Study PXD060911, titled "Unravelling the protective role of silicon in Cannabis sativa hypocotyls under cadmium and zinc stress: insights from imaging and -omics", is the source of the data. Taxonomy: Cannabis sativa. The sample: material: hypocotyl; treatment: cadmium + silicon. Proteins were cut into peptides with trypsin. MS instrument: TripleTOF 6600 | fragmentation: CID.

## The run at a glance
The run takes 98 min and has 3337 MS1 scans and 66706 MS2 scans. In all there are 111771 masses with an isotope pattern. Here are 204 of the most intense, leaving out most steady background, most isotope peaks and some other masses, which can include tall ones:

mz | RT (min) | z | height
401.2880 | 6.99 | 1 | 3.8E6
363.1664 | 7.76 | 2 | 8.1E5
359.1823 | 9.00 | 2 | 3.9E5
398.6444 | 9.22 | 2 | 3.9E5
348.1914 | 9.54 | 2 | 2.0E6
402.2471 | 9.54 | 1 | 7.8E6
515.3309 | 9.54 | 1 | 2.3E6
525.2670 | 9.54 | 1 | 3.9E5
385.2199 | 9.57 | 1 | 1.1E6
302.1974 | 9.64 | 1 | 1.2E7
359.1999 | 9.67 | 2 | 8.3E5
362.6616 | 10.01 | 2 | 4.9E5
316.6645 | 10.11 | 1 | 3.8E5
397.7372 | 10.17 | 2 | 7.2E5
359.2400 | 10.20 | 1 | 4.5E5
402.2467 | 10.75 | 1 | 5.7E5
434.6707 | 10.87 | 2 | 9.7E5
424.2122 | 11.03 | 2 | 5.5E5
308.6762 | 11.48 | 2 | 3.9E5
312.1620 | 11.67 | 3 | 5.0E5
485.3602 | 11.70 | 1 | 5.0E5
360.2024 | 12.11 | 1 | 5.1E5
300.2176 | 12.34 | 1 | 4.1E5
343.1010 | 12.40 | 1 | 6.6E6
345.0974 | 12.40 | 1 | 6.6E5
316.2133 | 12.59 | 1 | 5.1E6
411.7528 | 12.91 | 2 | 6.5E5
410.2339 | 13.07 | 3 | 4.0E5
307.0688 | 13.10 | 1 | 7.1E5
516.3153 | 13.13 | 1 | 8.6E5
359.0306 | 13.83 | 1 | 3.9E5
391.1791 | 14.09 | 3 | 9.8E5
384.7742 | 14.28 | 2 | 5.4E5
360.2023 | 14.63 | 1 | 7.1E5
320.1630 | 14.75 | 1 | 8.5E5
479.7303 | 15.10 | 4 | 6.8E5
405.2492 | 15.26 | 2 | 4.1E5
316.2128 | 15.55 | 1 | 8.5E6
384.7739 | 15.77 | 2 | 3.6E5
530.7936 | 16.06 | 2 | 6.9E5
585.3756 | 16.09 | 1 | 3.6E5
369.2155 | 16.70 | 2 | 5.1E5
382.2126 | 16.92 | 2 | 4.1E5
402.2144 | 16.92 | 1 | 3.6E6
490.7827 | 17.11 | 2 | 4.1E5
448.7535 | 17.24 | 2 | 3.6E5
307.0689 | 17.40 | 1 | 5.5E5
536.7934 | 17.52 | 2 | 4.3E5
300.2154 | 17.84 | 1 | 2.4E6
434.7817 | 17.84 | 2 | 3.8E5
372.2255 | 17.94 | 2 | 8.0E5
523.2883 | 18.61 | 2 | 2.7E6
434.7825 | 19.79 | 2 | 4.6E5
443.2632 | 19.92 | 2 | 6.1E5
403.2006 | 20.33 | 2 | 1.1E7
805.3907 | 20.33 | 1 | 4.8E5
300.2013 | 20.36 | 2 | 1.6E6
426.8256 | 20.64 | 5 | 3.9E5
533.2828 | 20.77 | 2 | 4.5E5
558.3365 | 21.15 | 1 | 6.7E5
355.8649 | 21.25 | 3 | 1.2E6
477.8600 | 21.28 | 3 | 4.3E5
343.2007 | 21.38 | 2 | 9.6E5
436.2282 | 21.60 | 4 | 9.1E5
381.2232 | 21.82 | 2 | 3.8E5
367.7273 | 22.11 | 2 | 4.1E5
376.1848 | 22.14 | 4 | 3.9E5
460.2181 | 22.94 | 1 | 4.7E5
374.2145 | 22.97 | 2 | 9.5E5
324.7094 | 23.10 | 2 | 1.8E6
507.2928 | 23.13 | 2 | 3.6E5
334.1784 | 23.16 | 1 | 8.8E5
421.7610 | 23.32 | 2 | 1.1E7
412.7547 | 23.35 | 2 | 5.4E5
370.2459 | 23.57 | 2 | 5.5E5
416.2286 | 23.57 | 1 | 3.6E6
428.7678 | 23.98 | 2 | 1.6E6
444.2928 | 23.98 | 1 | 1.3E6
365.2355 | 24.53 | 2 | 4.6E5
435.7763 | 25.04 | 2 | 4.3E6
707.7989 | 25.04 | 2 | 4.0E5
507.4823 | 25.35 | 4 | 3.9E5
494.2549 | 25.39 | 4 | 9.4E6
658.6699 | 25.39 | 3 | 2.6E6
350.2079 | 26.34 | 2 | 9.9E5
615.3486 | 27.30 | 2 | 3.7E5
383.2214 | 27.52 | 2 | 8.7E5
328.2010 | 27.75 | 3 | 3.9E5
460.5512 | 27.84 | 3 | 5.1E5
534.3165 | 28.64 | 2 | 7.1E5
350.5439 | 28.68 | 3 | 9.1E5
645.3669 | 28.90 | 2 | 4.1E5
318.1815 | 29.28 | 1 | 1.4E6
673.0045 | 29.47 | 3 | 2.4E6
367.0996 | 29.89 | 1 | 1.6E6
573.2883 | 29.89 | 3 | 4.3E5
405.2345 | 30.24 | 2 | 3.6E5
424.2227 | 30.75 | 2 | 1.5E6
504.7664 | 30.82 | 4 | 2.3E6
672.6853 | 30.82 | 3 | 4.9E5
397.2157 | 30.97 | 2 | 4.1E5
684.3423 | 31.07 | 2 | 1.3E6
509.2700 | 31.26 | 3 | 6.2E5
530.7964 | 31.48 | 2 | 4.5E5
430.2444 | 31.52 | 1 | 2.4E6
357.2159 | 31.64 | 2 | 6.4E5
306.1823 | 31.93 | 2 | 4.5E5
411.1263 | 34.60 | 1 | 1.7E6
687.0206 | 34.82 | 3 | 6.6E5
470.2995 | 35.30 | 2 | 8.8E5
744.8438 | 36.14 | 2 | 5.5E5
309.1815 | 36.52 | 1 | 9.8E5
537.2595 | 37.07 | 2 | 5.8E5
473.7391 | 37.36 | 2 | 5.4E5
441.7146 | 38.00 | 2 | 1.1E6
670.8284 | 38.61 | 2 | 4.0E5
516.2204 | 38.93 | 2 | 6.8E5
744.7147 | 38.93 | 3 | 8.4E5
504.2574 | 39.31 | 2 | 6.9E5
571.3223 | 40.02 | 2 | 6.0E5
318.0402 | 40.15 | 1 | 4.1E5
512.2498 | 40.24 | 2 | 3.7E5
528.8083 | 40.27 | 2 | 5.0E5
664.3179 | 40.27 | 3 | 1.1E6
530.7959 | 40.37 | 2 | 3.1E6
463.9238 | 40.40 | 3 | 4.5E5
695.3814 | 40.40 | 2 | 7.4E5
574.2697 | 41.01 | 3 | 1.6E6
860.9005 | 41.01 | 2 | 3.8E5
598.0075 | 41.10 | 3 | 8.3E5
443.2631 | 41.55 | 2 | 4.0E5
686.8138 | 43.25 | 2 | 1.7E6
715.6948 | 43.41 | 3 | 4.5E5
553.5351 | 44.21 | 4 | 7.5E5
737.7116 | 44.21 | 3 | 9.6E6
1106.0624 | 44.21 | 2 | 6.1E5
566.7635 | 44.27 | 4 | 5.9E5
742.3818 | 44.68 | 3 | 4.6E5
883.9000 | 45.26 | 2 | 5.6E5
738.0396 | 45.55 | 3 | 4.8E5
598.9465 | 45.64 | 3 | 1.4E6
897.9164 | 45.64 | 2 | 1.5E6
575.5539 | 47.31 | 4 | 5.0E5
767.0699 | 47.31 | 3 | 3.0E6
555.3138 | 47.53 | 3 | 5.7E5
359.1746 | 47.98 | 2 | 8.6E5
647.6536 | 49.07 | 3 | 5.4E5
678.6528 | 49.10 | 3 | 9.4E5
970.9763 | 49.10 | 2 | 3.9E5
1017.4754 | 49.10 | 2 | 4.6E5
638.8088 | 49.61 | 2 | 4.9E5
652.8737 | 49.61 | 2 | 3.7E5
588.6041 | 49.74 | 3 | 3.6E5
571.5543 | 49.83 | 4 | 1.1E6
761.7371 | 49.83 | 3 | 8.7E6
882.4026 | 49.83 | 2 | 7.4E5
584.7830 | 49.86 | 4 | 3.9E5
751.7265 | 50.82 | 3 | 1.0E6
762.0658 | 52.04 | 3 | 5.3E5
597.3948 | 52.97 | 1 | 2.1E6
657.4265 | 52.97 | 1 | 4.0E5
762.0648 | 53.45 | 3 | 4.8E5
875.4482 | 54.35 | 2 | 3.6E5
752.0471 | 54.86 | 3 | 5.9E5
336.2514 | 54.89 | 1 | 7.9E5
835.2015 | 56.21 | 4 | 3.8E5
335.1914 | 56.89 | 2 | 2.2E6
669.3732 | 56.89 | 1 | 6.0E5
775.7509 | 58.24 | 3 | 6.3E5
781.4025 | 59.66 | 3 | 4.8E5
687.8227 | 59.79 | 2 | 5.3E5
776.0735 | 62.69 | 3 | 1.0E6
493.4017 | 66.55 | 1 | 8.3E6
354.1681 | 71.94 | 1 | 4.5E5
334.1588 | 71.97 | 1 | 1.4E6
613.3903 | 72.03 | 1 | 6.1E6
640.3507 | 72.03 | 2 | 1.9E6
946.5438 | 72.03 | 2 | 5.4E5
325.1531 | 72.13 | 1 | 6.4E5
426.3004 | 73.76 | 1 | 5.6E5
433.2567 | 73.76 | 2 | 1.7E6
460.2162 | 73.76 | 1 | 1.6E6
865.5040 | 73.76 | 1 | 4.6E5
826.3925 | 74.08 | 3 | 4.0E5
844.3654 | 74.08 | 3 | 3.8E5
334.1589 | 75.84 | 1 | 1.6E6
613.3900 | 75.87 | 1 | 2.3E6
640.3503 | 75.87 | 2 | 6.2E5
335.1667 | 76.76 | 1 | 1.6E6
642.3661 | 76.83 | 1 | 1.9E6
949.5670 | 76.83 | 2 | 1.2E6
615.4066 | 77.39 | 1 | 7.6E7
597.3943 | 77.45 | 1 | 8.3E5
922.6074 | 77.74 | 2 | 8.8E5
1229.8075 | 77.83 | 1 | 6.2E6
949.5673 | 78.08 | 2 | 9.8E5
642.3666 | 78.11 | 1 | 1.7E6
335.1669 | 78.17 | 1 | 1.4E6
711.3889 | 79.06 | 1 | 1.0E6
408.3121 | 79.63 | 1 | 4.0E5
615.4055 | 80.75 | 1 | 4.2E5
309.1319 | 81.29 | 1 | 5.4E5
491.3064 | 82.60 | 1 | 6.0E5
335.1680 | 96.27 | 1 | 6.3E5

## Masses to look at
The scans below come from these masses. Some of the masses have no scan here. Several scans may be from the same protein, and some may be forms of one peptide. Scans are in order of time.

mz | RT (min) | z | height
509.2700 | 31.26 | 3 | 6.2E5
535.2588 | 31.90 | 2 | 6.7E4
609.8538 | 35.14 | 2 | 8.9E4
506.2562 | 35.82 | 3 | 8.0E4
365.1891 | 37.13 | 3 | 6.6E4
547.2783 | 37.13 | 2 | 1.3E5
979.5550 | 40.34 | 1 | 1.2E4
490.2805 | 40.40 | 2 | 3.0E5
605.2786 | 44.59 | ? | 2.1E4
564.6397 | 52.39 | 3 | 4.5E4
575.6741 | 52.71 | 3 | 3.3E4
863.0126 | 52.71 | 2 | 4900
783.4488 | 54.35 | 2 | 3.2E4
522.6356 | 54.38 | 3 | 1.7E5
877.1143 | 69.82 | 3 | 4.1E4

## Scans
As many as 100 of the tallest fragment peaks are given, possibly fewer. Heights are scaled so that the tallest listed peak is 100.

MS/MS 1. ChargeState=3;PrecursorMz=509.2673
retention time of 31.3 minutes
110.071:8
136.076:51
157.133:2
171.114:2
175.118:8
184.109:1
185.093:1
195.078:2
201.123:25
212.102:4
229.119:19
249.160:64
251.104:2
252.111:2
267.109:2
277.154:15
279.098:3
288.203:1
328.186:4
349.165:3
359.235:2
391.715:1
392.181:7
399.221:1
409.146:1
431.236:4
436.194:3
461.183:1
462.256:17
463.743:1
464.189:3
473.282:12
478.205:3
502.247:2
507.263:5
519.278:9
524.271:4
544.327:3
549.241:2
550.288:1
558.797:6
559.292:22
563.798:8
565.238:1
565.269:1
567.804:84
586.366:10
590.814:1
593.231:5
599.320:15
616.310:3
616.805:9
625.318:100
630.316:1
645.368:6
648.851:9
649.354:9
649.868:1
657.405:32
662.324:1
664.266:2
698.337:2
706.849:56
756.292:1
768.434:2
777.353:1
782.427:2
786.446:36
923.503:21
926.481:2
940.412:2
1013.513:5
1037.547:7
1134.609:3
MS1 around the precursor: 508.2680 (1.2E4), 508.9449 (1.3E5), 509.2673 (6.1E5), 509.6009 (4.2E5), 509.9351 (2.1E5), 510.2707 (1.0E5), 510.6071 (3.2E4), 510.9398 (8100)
Assigned peaks: 175.118 -> y1 +R, 288.203 -> y2 +L, 359.235 -> y3 +A, 473.282 -> y4 +N, 586.366 -> y5 +L, 657.405 -> y6 +A, 786.446 -> y7 +E, 923.503 -> y8 +H, 462.256 -> y8++, 1037.547 -> y9 +N, 519.278 -> y9++, 1134.609 -> y10 +P, 567.804 -> y10++, 625.318 -> y11++ +D, 706.849 -> y12++ +Y, 277.154 -> b2 +LY, 392.181 -> b3 +D, 940.412 -> b8, 768.434 -> y7-H2O, 558.797 -> y10-H2O++, 559.292 -> y10-NH3++, 616.310 -> y11-H2O++, 616.805 -> y11-NH3++, 698.337 -> y12-NH3++, 249.160 -> a2, 184.109 -> PN-CO internal, 212.102 -> PN internal, 251.104 -> YD-CO internal, 252.111 -> NH internal, 267.109 -> HE internal, 279.098 -> YD internal, 464.189 -> DPNH internal, 478.205 -> PNHE internal, 549.241 -> PNHEA internal, 662.324 -> PNHEAL internal, 110.071 -> H immonium, 136.076 -> Y immonium
Likeliest peptide: LYDPNHEALNALR (99%)
Protein: glucan endo-1,3-beta-D-glucosidase (LOC115723486, A0AB40EB13)

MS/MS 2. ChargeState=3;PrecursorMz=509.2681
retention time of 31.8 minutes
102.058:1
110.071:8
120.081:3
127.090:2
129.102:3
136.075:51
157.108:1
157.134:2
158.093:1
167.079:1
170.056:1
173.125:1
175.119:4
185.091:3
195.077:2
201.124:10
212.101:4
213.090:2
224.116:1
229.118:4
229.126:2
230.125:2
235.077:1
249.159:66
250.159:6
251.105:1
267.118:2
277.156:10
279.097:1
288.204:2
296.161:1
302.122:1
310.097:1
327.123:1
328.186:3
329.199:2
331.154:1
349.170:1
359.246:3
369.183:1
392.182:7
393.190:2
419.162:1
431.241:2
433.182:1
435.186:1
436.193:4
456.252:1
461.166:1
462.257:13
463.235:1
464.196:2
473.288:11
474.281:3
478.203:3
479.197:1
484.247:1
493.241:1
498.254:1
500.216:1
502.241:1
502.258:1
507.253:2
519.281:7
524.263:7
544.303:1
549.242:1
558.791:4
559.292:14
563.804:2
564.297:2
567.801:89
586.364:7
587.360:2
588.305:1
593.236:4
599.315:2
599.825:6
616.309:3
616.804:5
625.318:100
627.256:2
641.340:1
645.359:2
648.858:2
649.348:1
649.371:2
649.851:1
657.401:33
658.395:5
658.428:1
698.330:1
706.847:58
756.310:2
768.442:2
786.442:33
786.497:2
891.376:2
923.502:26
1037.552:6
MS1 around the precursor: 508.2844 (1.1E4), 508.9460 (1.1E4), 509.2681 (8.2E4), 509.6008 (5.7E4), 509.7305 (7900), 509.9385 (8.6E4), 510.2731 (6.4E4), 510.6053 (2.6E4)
Same precursor as scan 1. Recurring here: that scan's y7, y8, y8++, y9, y9++, y10++, y11++ and y12++.
Assigned peaks: 175.119 -> y1 +R, 288.204 -> y2 +L, 359.246 -> y3 +A, 473.288 -> y4 +N, 586.364 -> y5 +L, 657.401 -> y6 +A, 786.442 -> y7 +E, 923.502 -> y8 +H, 462.257 -> y8++, 1037.552 -> y9 +N, 519.281 -> y9++, 567.801 -> y10++ +P, 625.318 -> y11++ +D, 706.847 -> y12++ +Y, 277.156 -> b2 +LY, 392.182 -> b3 +D, 435.186 -> b7++, 157.108 -> y1-H2O, 158.093 -> y1-NH3, 456.252 -> y4-NH3, 768.442 -> y7-H2O, 558.791 -> y10-H2O++, 559.292 -> y10-NH3++, 616.309 -> y11-H2O++, 616.804 -> y11-NH3++, 698.330 -> y12-NH3++, 249.159 -> a2, 212.101 -> PN internal, 279.097 -> YD internal, 478.203 -> PNHE internal, 549.242 -> PNHEA internal, 110.071 -> H immonium, 136.075 -> Y immonium
Likeliest peptide: LYDPNHEALNALR (99%)
Protein: glucan endo-1,3-beta-D-glucosidase (LOC115723486, A0AB40EB13)

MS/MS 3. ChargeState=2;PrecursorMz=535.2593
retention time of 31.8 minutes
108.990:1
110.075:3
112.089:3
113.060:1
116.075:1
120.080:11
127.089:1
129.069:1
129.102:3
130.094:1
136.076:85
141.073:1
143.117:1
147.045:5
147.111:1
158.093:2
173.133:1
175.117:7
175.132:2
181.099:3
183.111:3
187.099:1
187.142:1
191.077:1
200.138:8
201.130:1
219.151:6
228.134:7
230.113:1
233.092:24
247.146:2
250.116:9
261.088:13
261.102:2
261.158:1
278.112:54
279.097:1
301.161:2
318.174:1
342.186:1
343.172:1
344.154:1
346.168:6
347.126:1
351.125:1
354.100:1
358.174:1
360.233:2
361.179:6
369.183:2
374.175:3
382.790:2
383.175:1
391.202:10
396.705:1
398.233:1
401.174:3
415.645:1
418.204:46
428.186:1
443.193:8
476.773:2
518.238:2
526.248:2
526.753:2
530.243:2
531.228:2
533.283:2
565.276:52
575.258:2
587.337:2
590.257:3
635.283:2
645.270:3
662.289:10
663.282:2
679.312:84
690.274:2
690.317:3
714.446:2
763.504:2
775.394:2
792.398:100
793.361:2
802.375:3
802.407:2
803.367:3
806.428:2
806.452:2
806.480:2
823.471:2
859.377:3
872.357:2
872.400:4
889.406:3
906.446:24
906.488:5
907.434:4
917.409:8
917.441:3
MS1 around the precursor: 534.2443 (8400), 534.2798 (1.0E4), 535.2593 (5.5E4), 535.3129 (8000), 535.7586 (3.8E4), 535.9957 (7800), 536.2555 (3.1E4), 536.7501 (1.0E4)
Assigned peaks: 175.117 -> y1 +R, 361.179 -> y3 +GE, 418.204 -> y4 +G, 565.276 -> y5 +F, 679.312 -> y6 +N, 792.398 -> y7 +L, 396.705 -> y7++, 906.446 -> y8 +N, 278.112 -> b2 +YN, 391.202 -> b3 +L, 158.093 -> y1-NH3, 343.172 -> y3-H2O, 344.154 -> y3-NH3, 401.174 -> y4-NH3, 662.289 -> y6-NH3, 889.406 -> y8-NH3, 261.088 -> b2-NH3, 374.175 -> b3-NH3, 635.283 -> b5-NH3, 250.116 -> a2, 526.248 -> prec-H2O++, 526.753 -> prec-NH3++, 200.138 -> NL-CO internal, 228.134 -> NL internal, 120.080 -> F immonium, 136.076 -> Y immonium
Likeliest peptide: YNLNFGGER (99%)
Protein: glucan endo-1,3-beta-D-glucosidase (LOC115723486, A0AB40EB13)

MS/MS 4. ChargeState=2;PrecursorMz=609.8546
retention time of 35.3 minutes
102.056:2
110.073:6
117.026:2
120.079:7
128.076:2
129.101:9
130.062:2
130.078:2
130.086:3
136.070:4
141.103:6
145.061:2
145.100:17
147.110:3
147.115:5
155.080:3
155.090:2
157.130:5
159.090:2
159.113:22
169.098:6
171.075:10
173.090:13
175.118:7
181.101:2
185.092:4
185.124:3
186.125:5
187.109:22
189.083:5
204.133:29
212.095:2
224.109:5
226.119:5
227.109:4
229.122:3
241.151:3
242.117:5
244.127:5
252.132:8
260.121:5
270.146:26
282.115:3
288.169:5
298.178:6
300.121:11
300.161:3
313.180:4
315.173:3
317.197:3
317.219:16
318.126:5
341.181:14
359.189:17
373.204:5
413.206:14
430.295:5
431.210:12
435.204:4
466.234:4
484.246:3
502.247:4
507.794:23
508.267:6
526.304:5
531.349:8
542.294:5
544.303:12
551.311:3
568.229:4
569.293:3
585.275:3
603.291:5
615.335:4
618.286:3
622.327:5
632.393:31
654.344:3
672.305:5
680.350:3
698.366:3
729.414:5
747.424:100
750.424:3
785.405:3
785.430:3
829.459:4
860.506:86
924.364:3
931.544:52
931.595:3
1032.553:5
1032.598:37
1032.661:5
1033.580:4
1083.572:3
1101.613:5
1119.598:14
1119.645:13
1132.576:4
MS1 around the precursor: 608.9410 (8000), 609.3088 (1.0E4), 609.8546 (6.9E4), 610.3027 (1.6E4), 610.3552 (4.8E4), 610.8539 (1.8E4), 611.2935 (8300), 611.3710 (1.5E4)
Assigned peaks: 147.115 -> y1 +K, 204.133 -> y2 +G, 317.219 -> y3 +I, 430.295 -> y4 +L, 531.349 -> y5 +T, 632.393 -> y6 +T, 747.424 -> y7 +D, 860.506 -> y8 +I, 931.544 -> y9 +A, 1032.598 -> y10 +T, 1119.645 -> y11 +S, 187.109 -> b2 +VS, 359.189 -> b4 +TA, 129.101 -> y1-H2O, 130.086 -> y1-NH3, 186.125 -> y2-H2O, 729.414 -> y7-H2O, 507.794 -> y10-H2O++, 1101.613 -> y11-H2O, 551.311 -> y11-H2O++, 169.098 -> b2-H2O, 270.146 -> b3-H2O, 341.181 -> b4-H2O, 569.293 -> b6-H2O, 159.113 -> a2, 373.204 -> STAI internal, 431.210 -> IDTT internal
Likeliest peptide: VSTAIDTTLIGK (99%)
Protein: glucan endo-1,3-beta-D-glucosidase (LOC115723486, A0AB40EB13)

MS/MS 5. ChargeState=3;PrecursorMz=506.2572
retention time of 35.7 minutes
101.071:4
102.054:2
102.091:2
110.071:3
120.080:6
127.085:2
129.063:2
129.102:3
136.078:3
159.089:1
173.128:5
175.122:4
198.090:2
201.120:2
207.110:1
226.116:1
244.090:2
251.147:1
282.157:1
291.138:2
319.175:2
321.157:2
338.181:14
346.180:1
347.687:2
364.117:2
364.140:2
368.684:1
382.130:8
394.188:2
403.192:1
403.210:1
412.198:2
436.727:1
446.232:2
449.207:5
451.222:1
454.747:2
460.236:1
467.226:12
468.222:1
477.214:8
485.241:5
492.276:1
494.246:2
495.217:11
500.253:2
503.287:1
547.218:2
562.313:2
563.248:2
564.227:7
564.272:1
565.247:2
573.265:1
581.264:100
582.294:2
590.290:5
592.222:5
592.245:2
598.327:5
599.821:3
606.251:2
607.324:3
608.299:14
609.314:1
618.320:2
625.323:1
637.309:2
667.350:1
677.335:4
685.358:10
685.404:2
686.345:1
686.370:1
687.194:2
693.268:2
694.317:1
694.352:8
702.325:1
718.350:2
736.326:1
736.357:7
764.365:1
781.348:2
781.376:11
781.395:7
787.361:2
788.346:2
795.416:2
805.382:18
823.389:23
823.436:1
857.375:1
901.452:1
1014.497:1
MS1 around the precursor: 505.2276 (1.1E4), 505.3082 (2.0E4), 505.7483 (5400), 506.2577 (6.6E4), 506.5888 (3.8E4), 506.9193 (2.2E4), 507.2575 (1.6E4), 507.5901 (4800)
Assigned peaks: 175.122 -> y1 +R, 338.181 -> y2 +Y, 467.226 -> y3 +E, 581.264 -> y4 +N, 291.138 -> y4++, 694.352 -> y5 +I, 781.376 -> y6 +S, 382.130 -> b3 +EDH, 495.217 -> b4 +L, 608.299 -> b5 +L, 736.357 -> b6 +Q, 368.684 -> b6++, 823.389 -> b7 +S, 412.198 -> b7++, 590.290 -> b10++ +INE, 321.157 -> y2-NH3, 449.207 -> y3-H2O, 563.248 -> y4-H2O, 764.365 -> y6-NH3, 477.214 -> b4-H2O, 718.350 -> b6-H2O, 805.382 -> b7-H2O, 403.192 -> b7-H2O++, 102.054 -> a1, 500.253 -> prec-H2O+++, 244.090 -> NE internal, 251.147 -> HL internal, 101.071 -> Q immonium, 110.071 -> H immonium, 136.078 -> Y immonium
Likeliest peptide: EDHLLQSINEYR (99%)
Protein: Uncharacterized GPI-anchored protein At5g19230-like domain-containing protein (A0A803Q283)

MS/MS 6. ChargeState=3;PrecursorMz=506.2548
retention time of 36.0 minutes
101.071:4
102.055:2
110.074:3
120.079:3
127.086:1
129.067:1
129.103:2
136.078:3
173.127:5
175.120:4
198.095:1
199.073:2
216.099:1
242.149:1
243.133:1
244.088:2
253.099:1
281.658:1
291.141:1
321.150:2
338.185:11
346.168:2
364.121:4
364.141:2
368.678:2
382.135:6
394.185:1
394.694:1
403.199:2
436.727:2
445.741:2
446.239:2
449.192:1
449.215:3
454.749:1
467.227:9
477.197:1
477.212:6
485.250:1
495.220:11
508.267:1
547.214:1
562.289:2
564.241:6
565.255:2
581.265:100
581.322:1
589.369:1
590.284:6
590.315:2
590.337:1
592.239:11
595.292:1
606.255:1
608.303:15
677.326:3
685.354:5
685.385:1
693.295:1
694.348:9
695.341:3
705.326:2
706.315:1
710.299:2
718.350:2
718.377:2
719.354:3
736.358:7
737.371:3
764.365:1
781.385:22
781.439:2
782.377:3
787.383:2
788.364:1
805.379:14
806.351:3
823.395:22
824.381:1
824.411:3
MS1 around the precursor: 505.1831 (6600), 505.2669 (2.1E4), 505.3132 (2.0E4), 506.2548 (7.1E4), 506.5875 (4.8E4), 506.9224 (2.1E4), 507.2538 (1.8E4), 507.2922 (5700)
Same precursor as scan 5 and at about the same time. The peaks in common include scan 5's b10++, y1, y2, y3, y4, y4++, y5 and y6.
Assigned peaks: 175.120 -> y1 +R, 338.185 -> y2 +Y, 467.227 -> y3 +E, 581.265 -> y4 +N, 291.141 -> y4++, 694.348 -> y5 +I, 781.385 -> y6 +S, 382.135 -> b3 +EDH, 495.220 -> b4 +L, 608.303 -> b5 +L, 736.358 -> b6 +Q, 368.678 -> b6++, 823.395 -> b7 +S, 590.284 -> b10++ +INE, 321.150 -> y2-NH3, 449.215 -> y3-H2O, 564.241 -> y4-NH3, 677.326 -> y5-NH3, 764.365 -> y6-NH3, 685.354 -> y11-H2O++, 364.121 -> b3-H2O, 477.212 -> b4-H2O, 718.350 -> b6-H2O, 805.379 -> b7-H2O, 403.199 -> b7-H2O++, 102.055 -> a1, 216.099 -> QS internal, 242.149 -> LQ internal, 101.071 -> Q immonium, 110.074 -> H immonium, 136.078 -> Y immonium
Likeliest peptide: EDHLLQSINEYR (99%)
Protein: Uncharacterized GPI-anchored protein At5g19230-like domain-containing protein (A0A803Q283)

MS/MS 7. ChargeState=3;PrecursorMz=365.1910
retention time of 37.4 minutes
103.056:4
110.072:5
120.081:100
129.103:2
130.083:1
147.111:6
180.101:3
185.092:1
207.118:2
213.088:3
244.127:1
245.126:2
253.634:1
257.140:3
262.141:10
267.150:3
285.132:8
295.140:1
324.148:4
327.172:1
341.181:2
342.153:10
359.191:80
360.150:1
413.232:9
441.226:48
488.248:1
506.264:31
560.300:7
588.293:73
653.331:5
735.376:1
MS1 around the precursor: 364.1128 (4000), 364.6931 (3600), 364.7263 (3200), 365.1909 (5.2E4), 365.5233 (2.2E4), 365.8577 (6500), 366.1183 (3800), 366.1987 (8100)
Assigned peaks: 147.111 -> y1 +K, 262.141 -> y2 +D, 359.191 -> y3 +P, 180.101 -> y3++, 506.264 -> y4 +F, 253.634 -> y4++, 653.331 -> y5 +F, 327.172 -> y5++, 285.132 -> b2 +HF, 342.153 -> b3 +G, 441.226 -> b4 +V, 588.293 -> b5 +F, 129.103 -> y1-H2O, 244.127 -> y2-H2O, 341.181 -> y3-H2O, 488.248 -> y4-H2O, 735.376 -> y6-NH3, 324.148 -> b3-H2O, 257.140 -> a2, 413.232 -> a4, 560.300 -> a5, 185.092 -> PD-CO internal, 213.088 -> PD internal, 110.072 -> H immonium, 120.081 -> F immonium
Likeliest peptide: HFGVFFPDK (99%)
Protein: glucan endo-1,3-beta-D-glucosidase (LOC115723486, A0AB40EB13)

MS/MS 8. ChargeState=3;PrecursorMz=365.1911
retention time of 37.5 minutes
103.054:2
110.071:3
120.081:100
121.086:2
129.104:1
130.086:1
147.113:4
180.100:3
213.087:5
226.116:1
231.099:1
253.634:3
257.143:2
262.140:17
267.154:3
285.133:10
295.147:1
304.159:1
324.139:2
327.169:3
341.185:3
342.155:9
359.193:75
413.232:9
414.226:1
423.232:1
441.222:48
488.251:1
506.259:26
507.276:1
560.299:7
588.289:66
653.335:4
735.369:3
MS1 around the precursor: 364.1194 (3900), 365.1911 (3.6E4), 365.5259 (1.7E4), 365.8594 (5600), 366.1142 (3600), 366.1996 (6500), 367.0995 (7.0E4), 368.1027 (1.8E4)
The same precursor as scan 7 and at about the same time. Shared peaks include scan 7's y1, y2, y3, y3++, y4, y4++, y5 and y5++.
Assigned peaks: 147.113 -> y1 +K, 262.140 -> y2 +D, 359.193 -> y3 +P, 180.100 -> y3++, 506.259 -> y4 +F, 253.634 -> y4++, 653.335 -> y5 +F, 327.169 -> y5++, 285.133 -> b2 +HF, 342.155 -> b3 +G, 441.222 -> b4 +V, 588.289 -> b5 +F, 735.369 -> b6 +F, 129.104 -> y1-H2O, 130.086 -> y1-NH3, 341.185 -> y3-H2O, 488.251 -> y4-H2O, 257.143 -> a2, 413.232 -> a4, 560.299 -> a5, 213.087 -> PD internal, 295.147 -> FF internal, 110.071 -> H immonium, 120.081 -> F immonium
Likeliest peptide: HFGVFFPDK (99%)
Protein: glucan endo-1,3-beta-D-glucosidase (LOC115723486, A0AB40EB13)

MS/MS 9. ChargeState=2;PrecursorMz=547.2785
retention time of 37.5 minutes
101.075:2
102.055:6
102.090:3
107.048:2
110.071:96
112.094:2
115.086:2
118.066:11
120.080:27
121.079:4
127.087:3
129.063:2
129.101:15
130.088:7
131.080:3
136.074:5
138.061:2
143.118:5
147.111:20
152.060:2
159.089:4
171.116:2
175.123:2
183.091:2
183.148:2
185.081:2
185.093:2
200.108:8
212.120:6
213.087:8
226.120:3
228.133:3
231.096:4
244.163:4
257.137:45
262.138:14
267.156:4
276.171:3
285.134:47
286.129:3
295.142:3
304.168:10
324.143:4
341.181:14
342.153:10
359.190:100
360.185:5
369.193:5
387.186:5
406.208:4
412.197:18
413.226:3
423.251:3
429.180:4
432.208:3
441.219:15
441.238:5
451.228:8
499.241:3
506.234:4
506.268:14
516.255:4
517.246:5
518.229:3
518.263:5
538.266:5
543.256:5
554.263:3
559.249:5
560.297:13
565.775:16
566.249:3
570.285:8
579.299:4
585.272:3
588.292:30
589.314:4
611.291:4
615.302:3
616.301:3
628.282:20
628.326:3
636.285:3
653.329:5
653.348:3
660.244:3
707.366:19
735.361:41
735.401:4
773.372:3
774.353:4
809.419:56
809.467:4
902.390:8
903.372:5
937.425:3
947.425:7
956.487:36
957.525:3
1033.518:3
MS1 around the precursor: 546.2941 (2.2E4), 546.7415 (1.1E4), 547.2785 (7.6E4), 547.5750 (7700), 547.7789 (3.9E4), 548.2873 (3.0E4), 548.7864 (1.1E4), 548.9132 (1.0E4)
Same neutral mass as scan 7, at another charge and at about the same time. Recurring here: scan 7's b3, b4, b5, y1, y2, y3, y4 and y5.
Assigned peaks: 147.111 -> y1 +K, 262.138 -> y2 +D, 359.190 -> y3 +P, 506.268 -> y4 +F, 653.329 -> y5 +F, 809.419 -> y7 +GV, 956.487 -> y8 +F, 285.134 -> b2 +HF, 342.153 -> b3 +G, 441.219 -> b4 +V, 588.292 -> b5 +F, 735.361 -> b6 +F, 947.425 -> b8 +PD, 129.101 -> y1-H2O, 130.088 -> y1-NH3, 341.181 -> y3-H2O, 324.143 -> b3-H2O, 570.285 -> b5-H2O, 257.137 -> a2, 413.226 -> a4, 560.297 -> a5, 707.366 -> a6, 538.266 -> prec-H2O++, 185.093 -> PD-CO internal, 213.087 -> PD internal, 295.142 -> FF internal, 304.168 -> FGV internal, 110.071 -> H immonium, 120.080 -> F immonium
Likeliest peptide: HFGVFFPDK (99%)
Protein: glucan endo-1,3-beta-D-glucosidase (LOC115723486, A0AB40EB13)

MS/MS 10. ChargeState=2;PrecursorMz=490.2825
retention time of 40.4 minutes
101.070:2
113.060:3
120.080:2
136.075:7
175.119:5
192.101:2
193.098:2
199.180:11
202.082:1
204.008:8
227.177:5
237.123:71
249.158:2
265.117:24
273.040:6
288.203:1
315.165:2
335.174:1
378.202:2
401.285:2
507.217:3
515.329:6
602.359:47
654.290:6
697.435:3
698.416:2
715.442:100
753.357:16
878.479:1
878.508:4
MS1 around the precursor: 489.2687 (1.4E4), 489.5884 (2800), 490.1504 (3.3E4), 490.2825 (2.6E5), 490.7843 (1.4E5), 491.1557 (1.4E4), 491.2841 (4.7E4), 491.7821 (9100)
Assigned peaks: 175.119 -> y1 +R, 288.203 -> y2 +I, 401.285 -> y3 +L, 515.329 -> y4 +N, 602.359 -> y5 +S, 715.442 -> y6 +L, 878.508 -> y7 +Y, 265.117 -> b2 +TY, 378.202 -> b3 +L, 697.435 -> y6-H2O, 698.416 -> y6-NH3, 237.123 -> a2, 199.180 -> LI-CO internal, 202.082 -> SN internal, 227.177 -> LI internal, 315.165 -> LSN internal, 136.075 -> Y immonium
Likeliest peptide: TYLSNLIR (99%)
Protein: glucan endo-1,3-beta-D-glucosidase (LOC115723486, A0AB40EB13)

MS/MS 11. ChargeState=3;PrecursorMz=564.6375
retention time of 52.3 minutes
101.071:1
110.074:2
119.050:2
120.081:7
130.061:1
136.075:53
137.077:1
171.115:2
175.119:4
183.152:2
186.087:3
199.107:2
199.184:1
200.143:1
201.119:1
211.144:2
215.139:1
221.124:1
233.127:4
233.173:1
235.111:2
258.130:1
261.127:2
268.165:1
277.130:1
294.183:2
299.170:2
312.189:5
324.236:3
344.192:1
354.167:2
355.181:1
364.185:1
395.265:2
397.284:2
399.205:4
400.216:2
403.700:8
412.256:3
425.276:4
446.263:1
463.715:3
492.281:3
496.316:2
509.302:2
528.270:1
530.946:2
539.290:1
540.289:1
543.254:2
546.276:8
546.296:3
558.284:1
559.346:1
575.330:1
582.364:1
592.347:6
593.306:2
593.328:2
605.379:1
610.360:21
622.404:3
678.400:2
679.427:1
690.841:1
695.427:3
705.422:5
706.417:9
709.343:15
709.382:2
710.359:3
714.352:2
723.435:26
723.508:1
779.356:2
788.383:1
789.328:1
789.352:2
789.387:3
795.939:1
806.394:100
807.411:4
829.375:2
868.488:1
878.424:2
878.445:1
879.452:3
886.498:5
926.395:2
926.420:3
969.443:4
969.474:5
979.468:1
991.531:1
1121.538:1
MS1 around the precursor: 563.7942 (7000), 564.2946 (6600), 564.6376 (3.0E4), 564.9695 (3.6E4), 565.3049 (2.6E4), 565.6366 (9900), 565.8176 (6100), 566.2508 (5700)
Assigned peaks: 175.119 -> y1 +R, 399.205 -> y3 +SH, 546.276 -> y4 +F, 709.343 -> y5 +Y, 355.181 -> y5++, 806.394 -> y6 +P, 403.700 -> y6++, 969.443 -> y7 +Y, 795.939 -> y13++, 199.107 -> b2 +TP, 312.189 -> b3 +L, 425.276 -> b4 +L, 496.316 -> b5 +A, 610.360 -> b6 +N, 723.435 -> b7 +I, 886.498 -> b8 +Y, 528.270 -> y4-H2O, 788.383 -> y6-H2O, 294.183 -> b3-H2O, 592.347 -> b6-H2O, 593.328 -> b6-NH3, 705.422 -> b7-H2O, 706.417 -> b7-NH3, 868.488 -> b8-H2O, 171.115 -> a2, 582.364 -> a6, 186.087 -> AN internal, 211.144 -> PL internal, 299.170 -> LAN internal, 395.265 -> PLLA internal, 412.256 -> LLAN internal, 110.074 -> H immonium, 120.081 -> F immonium, 136.075 -> Y immonium, 137.077 -> Y immonium 13C
Likeliest peptide: TPLLANIYPYFSHR (99%)
Protein: glucan endo-1,3-beta-D-glucosidase (LOC115723486, A0AB40EB13)

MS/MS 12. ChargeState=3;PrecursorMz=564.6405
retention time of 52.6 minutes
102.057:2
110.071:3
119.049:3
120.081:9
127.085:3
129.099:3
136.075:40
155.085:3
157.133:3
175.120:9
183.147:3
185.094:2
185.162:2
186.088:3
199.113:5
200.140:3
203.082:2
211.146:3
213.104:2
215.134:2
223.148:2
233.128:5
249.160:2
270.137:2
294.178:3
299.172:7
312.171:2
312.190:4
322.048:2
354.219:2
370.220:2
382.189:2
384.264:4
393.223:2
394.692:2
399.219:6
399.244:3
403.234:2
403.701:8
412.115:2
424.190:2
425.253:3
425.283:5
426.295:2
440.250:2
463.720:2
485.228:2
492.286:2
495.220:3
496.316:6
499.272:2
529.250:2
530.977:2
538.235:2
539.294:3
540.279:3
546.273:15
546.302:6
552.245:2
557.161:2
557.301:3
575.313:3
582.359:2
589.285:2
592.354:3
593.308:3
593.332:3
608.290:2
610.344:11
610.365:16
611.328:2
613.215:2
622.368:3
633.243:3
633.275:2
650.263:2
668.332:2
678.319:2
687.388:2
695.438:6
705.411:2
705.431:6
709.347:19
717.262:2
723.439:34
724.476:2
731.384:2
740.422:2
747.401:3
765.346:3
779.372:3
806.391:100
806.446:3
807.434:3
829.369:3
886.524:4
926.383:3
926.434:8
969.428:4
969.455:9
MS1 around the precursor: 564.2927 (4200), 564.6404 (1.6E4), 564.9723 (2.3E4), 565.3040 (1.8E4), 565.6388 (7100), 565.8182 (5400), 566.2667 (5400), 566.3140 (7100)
The same precursor as scan 11 and at about the same time. Shared peaks include scan 11's b6, b7, y1, y4, y5, y6, y6++ and y7.
Assigned peaks: 175.120 -> y1 +R, 546.273 -> y4 +FSH, 709.347 -> y5 +Y, 806.391 -> y6 +P, 403.701 -> y6++, 969.455 -> y7 +Y, 485.228 -> y7++, 747.401 -> y12++, 312.190 -> b3 +TPL, 425.283 -> b4 +L, 496.316 -> b5 +A, 610.365 -> b6 +N, 723.439 -> b7 +I, 382.189 -> y3-NH3, 529.250 -> y4-NH3, 394.692 -> y6-H2O++, 294.178 -> b3-H2O, 592.354 -> b6-H2O, 593.332 -> b6-NH3, 705.431 -> b7-H2O, 582.359 -> a6, 186.088 -> AN internal, 211.146 -> PL internal, 299.172 -> LAN internal, 424.190 -> YPY internal, 110.071 -> H immonium, 120.081 -> F immonium, 136.075 -> Y immonium
Likeliest peptide: TPLLANIYPYFSHR (99%)
Protein: glucan endo-1,3-beta-D-glucosidase (LOC115723486, A0AB40EB13)

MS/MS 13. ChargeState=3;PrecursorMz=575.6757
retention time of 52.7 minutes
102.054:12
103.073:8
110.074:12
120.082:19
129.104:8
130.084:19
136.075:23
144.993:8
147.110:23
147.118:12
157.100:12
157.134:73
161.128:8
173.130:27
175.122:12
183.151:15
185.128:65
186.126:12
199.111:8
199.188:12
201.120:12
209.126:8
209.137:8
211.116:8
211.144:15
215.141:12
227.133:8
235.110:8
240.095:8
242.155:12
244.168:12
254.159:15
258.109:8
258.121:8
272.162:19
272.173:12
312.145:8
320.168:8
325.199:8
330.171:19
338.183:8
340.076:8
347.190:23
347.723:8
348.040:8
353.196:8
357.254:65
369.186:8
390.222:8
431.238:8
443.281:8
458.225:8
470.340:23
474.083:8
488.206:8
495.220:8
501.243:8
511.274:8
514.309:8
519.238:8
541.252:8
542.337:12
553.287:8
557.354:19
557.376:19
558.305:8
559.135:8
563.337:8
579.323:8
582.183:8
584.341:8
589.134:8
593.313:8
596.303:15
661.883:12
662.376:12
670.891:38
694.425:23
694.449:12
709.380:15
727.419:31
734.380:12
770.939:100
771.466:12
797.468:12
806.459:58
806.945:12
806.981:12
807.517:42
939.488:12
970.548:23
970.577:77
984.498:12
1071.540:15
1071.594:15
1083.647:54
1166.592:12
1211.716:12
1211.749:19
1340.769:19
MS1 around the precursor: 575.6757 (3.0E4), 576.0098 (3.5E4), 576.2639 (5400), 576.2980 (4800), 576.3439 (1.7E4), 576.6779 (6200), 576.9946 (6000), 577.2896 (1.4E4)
Assigned peaks: 147.110 -> y1 +K, 357.254 -> y3 +PI, 470.340 -> y4 +L, 557.376 -> y5 +S, 694.425 -> y6 +H, 347.723 -> y6++, 807.517 -> y7 +L, 970.577 -> y8 +Y, 1083.647 -> y9 +I, 542.337 -> y9++, 1211.716 -> y10 +Q, 1340.769 -> y11 +E, 670.891 -> y11++, 727.419 -> y12++ +L, 770.939 -> y13++ +S, 806.459 -> y14++ +A, 185.128 -> b2 +IA, 272.162 -> b3 +S, 129.104 -> y1-H2O, 130.084 -> y1-NH3, 661.883 -> y11-H2O++, 662.376 -> y11-NH3++, 797.468 -> y14-H2O++, 157.134 -> a2, 244.168 -> a3, 183.151 -> LP-CO internal, 211.144 -> LP internal, 258.109 -> EQ internal, 330.171 -> SLE internal, 338.183 -> LHS internal, 458.225 -> SLEQ internal, 110.074 -> H immonium, 136.075 -> Y immonium
Likeliest peptide: IASLEQIYLHSLPIK (99%)
Protein: Small ribosomal subunit protein uS5 (A0A803QAQ6)

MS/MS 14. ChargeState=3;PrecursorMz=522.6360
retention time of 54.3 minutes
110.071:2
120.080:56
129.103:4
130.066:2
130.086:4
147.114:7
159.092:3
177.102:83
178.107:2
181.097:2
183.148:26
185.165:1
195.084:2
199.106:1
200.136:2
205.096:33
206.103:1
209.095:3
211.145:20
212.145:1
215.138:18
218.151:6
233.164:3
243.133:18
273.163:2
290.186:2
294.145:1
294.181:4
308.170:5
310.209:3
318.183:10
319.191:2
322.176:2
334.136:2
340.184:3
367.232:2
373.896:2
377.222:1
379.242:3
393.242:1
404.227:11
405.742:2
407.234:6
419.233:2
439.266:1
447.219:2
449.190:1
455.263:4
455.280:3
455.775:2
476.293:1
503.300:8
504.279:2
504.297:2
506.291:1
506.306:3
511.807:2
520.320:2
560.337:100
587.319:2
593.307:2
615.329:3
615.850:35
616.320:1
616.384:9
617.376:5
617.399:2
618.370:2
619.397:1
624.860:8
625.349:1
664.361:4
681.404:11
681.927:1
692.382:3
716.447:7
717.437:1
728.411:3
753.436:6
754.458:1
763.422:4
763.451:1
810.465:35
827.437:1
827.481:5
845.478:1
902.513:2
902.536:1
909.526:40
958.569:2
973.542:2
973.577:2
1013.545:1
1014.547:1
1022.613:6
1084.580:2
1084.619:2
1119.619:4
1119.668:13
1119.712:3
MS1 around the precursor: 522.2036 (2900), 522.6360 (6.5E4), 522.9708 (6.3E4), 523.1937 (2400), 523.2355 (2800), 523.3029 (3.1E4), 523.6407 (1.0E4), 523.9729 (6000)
Assigned peaks: 147.114 -> y1 +K, 218.151 -> y2 +A, 404.227 -> y3 +W, 503.300 -> y4 +V, 616.384 -> y5 +L, 753.436 -> y6 +H, 377.222 -> y6++, 810.465 -> y7 +G, 405.742 -> y7++, 909.526 -> y8 +V, 455.263 -> y8++, 1022.613 -> y9 +I, 511.807 -> y9++, 1119.668 -> y10 +P, 560.337 -> y10++, 624.860 -> y11++ +E, 681.404 -> y12++ +I, 205.096 -> b2 +GF, 318.183 -> b3 +I, 447.219 -> b4 +E, 129.103 -> y1-H2O, 130.086 -> y1-NH3, 615.850 -> y11-H2O++, 177.102 -> a2, 290.186 -> a3, 183.148 -> PI-CO internal, 211.145 -> PI internal, 215.138 -> IE-CO internal, 243.133 -> IE internal, 308.170 -> GHL internal, 322.176 -> IEP-H2O internal, 340.184 -> IEP internal, 367.232 -> PIVG internal, 504.297 -> PIVGH internal, 617.376 -> PIVGHL internal, 110.071 -> H immonium, 120.080 -> F immonium, 159.092 -> W immonium, 178.107 -> a2 13C
Likeliest peptide: GFIEPIVGHLVWAK (99%)
Protein: glucan endo-1,3-beta-D-glucosidase (LOC115723486, A0AB40EB13)

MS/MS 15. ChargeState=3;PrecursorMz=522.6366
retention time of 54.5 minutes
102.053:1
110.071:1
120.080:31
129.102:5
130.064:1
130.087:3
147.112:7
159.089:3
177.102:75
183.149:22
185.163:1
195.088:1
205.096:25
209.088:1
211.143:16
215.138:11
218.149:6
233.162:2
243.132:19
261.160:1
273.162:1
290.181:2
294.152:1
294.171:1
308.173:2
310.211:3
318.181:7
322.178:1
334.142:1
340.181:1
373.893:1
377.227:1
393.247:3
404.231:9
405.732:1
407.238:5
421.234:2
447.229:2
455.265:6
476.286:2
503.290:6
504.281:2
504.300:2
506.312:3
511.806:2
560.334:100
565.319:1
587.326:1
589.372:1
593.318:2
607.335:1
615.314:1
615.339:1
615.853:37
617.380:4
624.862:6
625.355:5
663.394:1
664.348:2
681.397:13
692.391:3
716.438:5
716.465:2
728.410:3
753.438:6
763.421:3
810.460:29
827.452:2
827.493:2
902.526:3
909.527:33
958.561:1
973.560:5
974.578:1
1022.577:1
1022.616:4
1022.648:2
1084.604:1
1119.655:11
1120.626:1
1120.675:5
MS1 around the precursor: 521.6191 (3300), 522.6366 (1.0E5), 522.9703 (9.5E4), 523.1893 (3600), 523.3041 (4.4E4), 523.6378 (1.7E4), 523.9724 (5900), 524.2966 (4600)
Same precursor as scan 14 and at about the same time. The peaks in common include that scan's y8, y8++, y9, y9++, y10, y10++, y11++ and y12++.
Assigned peaks: 147.112 -> y1 +K, 218.149 -> y2 +A, 404.231 -> y3 +W, 503.290 -> y4 +V, 753.438 -> y6 +HL, 377.227 -> y6++, 810.460 -> y7 +G, 405.732 -> y7++, 909.527 -> y8 +V, 455.265 -> y8++, 1022.616 -> y9 +I, 511.806 -> y9++, 1119.655 -> y10 +P, 560.334 -> y10++, 624.862 -> y11++ +E, 681.397 -> y12++ +I, 205.096 -> b2 +GF, 318.181 -> b3 +I, 447.229 -> b4 +E, 129.102 -> y1-H2O, 130.087 -> y1-NH3, 615.853 -> y11-H2O++, 177.102 -> a2, 290.181 -> a3, 183.149 -> PI-CO internal, 195.088 -> GH internal, 211.143 -> PI internal, 215.138 -> IE-CO internal, 233.162 -> FI-CO internal, 243.132 -> IE internal, 261.160 -> FI internal, 294.152 -> VGH internal, 308.173 -> GHL internal, 310.211 -> PIV internal, 407.238 -> IVGH internal, 102.053 -> E immonium, 110.071 -> H immonium, 120.080 -> F immonium
Likeliest peptide: GFIEPIVGHLVWAK (99%)
Protein: glucan endo-1,3-beta-D-glucosidase (LOC115723486, A0AB40EB13)

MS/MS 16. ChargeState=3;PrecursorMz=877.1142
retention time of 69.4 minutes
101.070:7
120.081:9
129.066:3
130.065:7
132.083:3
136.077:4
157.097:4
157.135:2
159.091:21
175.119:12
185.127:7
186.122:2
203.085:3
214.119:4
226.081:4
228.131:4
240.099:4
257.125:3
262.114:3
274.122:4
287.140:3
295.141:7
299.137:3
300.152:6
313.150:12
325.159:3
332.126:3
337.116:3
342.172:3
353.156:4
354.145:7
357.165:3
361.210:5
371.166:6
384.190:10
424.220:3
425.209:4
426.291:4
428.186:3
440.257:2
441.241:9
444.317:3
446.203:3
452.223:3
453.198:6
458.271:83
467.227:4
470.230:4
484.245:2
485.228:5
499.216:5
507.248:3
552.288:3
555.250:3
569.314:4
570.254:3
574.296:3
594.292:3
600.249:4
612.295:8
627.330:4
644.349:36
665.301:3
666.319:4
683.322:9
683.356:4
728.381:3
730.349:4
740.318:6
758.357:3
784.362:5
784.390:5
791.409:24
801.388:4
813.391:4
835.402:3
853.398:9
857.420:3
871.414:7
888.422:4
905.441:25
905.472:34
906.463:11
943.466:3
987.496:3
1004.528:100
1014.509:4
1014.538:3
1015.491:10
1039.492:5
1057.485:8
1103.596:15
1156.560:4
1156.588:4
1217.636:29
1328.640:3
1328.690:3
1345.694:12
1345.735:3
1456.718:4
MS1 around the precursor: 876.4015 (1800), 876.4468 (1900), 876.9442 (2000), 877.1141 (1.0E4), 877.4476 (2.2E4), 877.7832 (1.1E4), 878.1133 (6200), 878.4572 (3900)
Assigned peaks: 175.119 -> y1 +R, 458.271 -> y4 +PSV, 644.349 -> y5 +W, 791.409 -> y6 +F, 905.472 -> y7 +N, 1004.528 -> y8 +V, 1103.596 -> y9 +V, 1217.636 -> y10 +N, 1345.694 -> y11 +Q, 185.127 -> b2 +LA, 300.152 -> b3 +D, 484.245 -> b5 +PS, 612.295 -> b6 +Q, 784.390 -> b8 +AT, 871.414 -> b9 +S, 1057.485 -> b10 +W, 1156.560 -> b11 +V, 440.257 -> y4-H2O, 441.241 -> y4-NH3, 627.330 -> y5-NH3, 888.422 -> y7-NH3, 987.496 -> y8-NH3, 1456.718 -> y12-NH3, 728.381 -> y12-H2O++, 1156.588 -> y20-H2O++, 594.292 -> b6-H2O, 853.398 -> b9-H2O, 1039.492 -> b10-H2O, 157.135 -> a2, 186.122 -> NV-CO internal, 214.119 -> NV internal, 228.131 -> VQ internal, 257.125 -> QQ internal, 295.141 -> PSQ-H2O internal, 313.150 -> PSQ internal, 371.166 -> QQN internal, 384.190 -> PSQA internal, 446.203 -> ATSW internal, 101.070 -> Q immonium, 120.081 -> F immonium, 159.091 -> W immonium
Likeliest peptide: LADPSQATSWVQQNVVNFWPSVR (99%)
Protein: glucan endo-1,3-beta-D-glucosidase (LOC115723486, A0AB40EB13)

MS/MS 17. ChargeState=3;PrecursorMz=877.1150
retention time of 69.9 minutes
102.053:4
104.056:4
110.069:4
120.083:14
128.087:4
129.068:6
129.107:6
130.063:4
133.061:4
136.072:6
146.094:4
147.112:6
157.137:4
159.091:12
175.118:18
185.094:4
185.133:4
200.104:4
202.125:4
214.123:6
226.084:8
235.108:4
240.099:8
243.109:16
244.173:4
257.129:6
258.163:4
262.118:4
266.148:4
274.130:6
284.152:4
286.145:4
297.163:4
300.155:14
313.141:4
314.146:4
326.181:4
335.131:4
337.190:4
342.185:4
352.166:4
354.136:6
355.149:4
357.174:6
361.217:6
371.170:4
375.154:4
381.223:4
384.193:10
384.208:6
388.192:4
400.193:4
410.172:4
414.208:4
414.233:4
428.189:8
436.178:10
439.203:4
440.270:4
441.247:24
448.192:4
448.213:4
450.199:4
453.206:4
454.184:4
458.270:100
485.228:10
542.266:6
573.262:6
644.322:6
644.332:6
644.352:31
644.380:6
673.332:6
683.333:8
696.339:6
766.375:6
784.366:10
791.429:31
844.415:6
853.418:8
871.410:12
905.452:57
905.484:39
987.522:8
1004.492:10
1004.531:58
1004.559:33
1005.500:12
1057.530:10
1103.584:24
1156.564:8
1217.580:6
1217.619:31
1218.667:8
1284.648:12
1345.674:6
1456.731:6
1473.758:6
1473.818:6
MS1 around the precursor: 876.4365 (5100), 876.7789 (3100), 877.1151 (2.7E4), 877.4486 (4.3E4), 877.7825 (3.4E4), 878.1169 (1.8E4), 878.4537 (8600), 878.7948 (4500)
The same precursor as scan 16. The peaks in common include scan 16's b11, y1, y4, y5, y7, y8, y9 and y10.
Assigned peaks: 175.118 -> y1 +R, 361.217 -> y3 +SV, 458.270 -> y4 +P, 644.352 -> y5 +W, 791.429 -> y6 +F, 905.452 -> y7 +N, 1004.531 -> y8 +V, 1103.584 -> y9 +V, 1217.619 -> y10 +N, 1473.758 -> y12 +QQ, 300.155 -> b3 +LAD, 683.333 -> b7, 871.410 -> b9 +TS, 1156.564 -> b11 +WV, 440.270 -> y4-H2O, 441.247 -> y4-NH3, 987.522 -> y8-NH3, 1456.731 -> y12-NH3, 766.375 -> b8-H2O, 853.418 -> b9-H2O, 200.104 -> QA internal, 243.109 -> QN internal, 262.118 -> NF internal, 371.170 -> WPS internal, 120.083 -> F immonium, 159.091 -> W immonium
Likeliest peptide: LADPSQATSWVQQNVVNFWPSVR (99%)
Protein: glucan endo-1,3-beta-D-glucosidase (LOC115723486, A0AB40EB13)

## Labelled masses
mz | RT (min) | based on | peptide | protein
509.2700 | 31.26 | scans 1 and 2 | LYDPNHEALNALR | glucan endo-1,3-beta-D-glucosidase (A0AB40EB13)
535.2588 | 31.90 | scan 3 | YNLNFGGER | glucan endo-1,3-beta-D-glucosidase (A0AB40EB13)
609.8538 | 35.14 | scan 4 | VSTAIDTTLIGK | glucan endo-1,3-beta-D-glucosidase (A0AB40EB13)
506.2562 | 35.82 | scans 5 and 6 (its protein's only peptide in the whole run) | EDHLLQSINEYR | Uncharacterized GPI-anchored protein At5g19230-like domain-containing protein (A0A803Q283) (rests on one peptide)
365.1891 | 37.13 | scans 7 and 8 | HFGVFFPDK | glucan endo-1,3-beta-D-glucosidase (A0AB40EB13)
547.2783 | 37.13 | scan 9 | HFGVFFPDK | glucan endo-1,3-beta-D-glucosidase (A0AB40EB13)
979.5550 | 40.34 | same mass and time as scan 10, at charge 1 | TYLSNLIR | glucan endo-1,3-beta-D-glucosidase (A0AB40EB13)
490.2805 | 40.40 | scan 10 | TYLSNLIR | glucan endo-1,3-beta-D-glucosidase (A0AB40EB13)
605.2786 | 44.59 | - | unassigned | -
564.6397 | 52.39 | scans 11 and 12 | TPLLANIYPYFSHR | glucan endo-1,3-beta-D-glucosidase (A0AB40EB13)
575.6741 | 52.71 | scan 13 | IASLEQIYLHSLPIK | Small ribosomal subunit protein uS5 (A0A803QAQ6)
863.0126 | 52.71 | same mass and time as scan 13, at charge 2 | IASLEQIYLHSLPIK | Small ribosomal subunit protein uS5 (A0A803QAQ6)
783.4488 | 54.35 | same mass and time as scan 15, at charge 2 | GFIEPIVGHLVWAK | glucan endo-1,3-beta-D-glucosidase (A0AB40EB13)
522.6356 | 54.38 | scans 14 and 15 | GFIEPIVGHLVWAK | glucan endo-1,3-beta-D-glucosidase (A0AB40EB13)
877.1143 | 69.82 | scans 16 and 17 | LADPSQATSWVQQNVVNFWPSVR | glucan endo-1,3-beta-D-glucosidase (A0AB40EB13)

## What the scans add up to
- Scans 1, 2, 3, 4, 7, 8, 9, 10, 11, 12, 14, 15, 16 and 17: 8 peptides of glucan endo-1,3-beta-D-glucosidase (LOC115723486, A0AB40EB13). These scans cover residues 57-69, 87-109, 155-166, 181-208, 282-289, 323-331 and 335-343 of its 361 residues.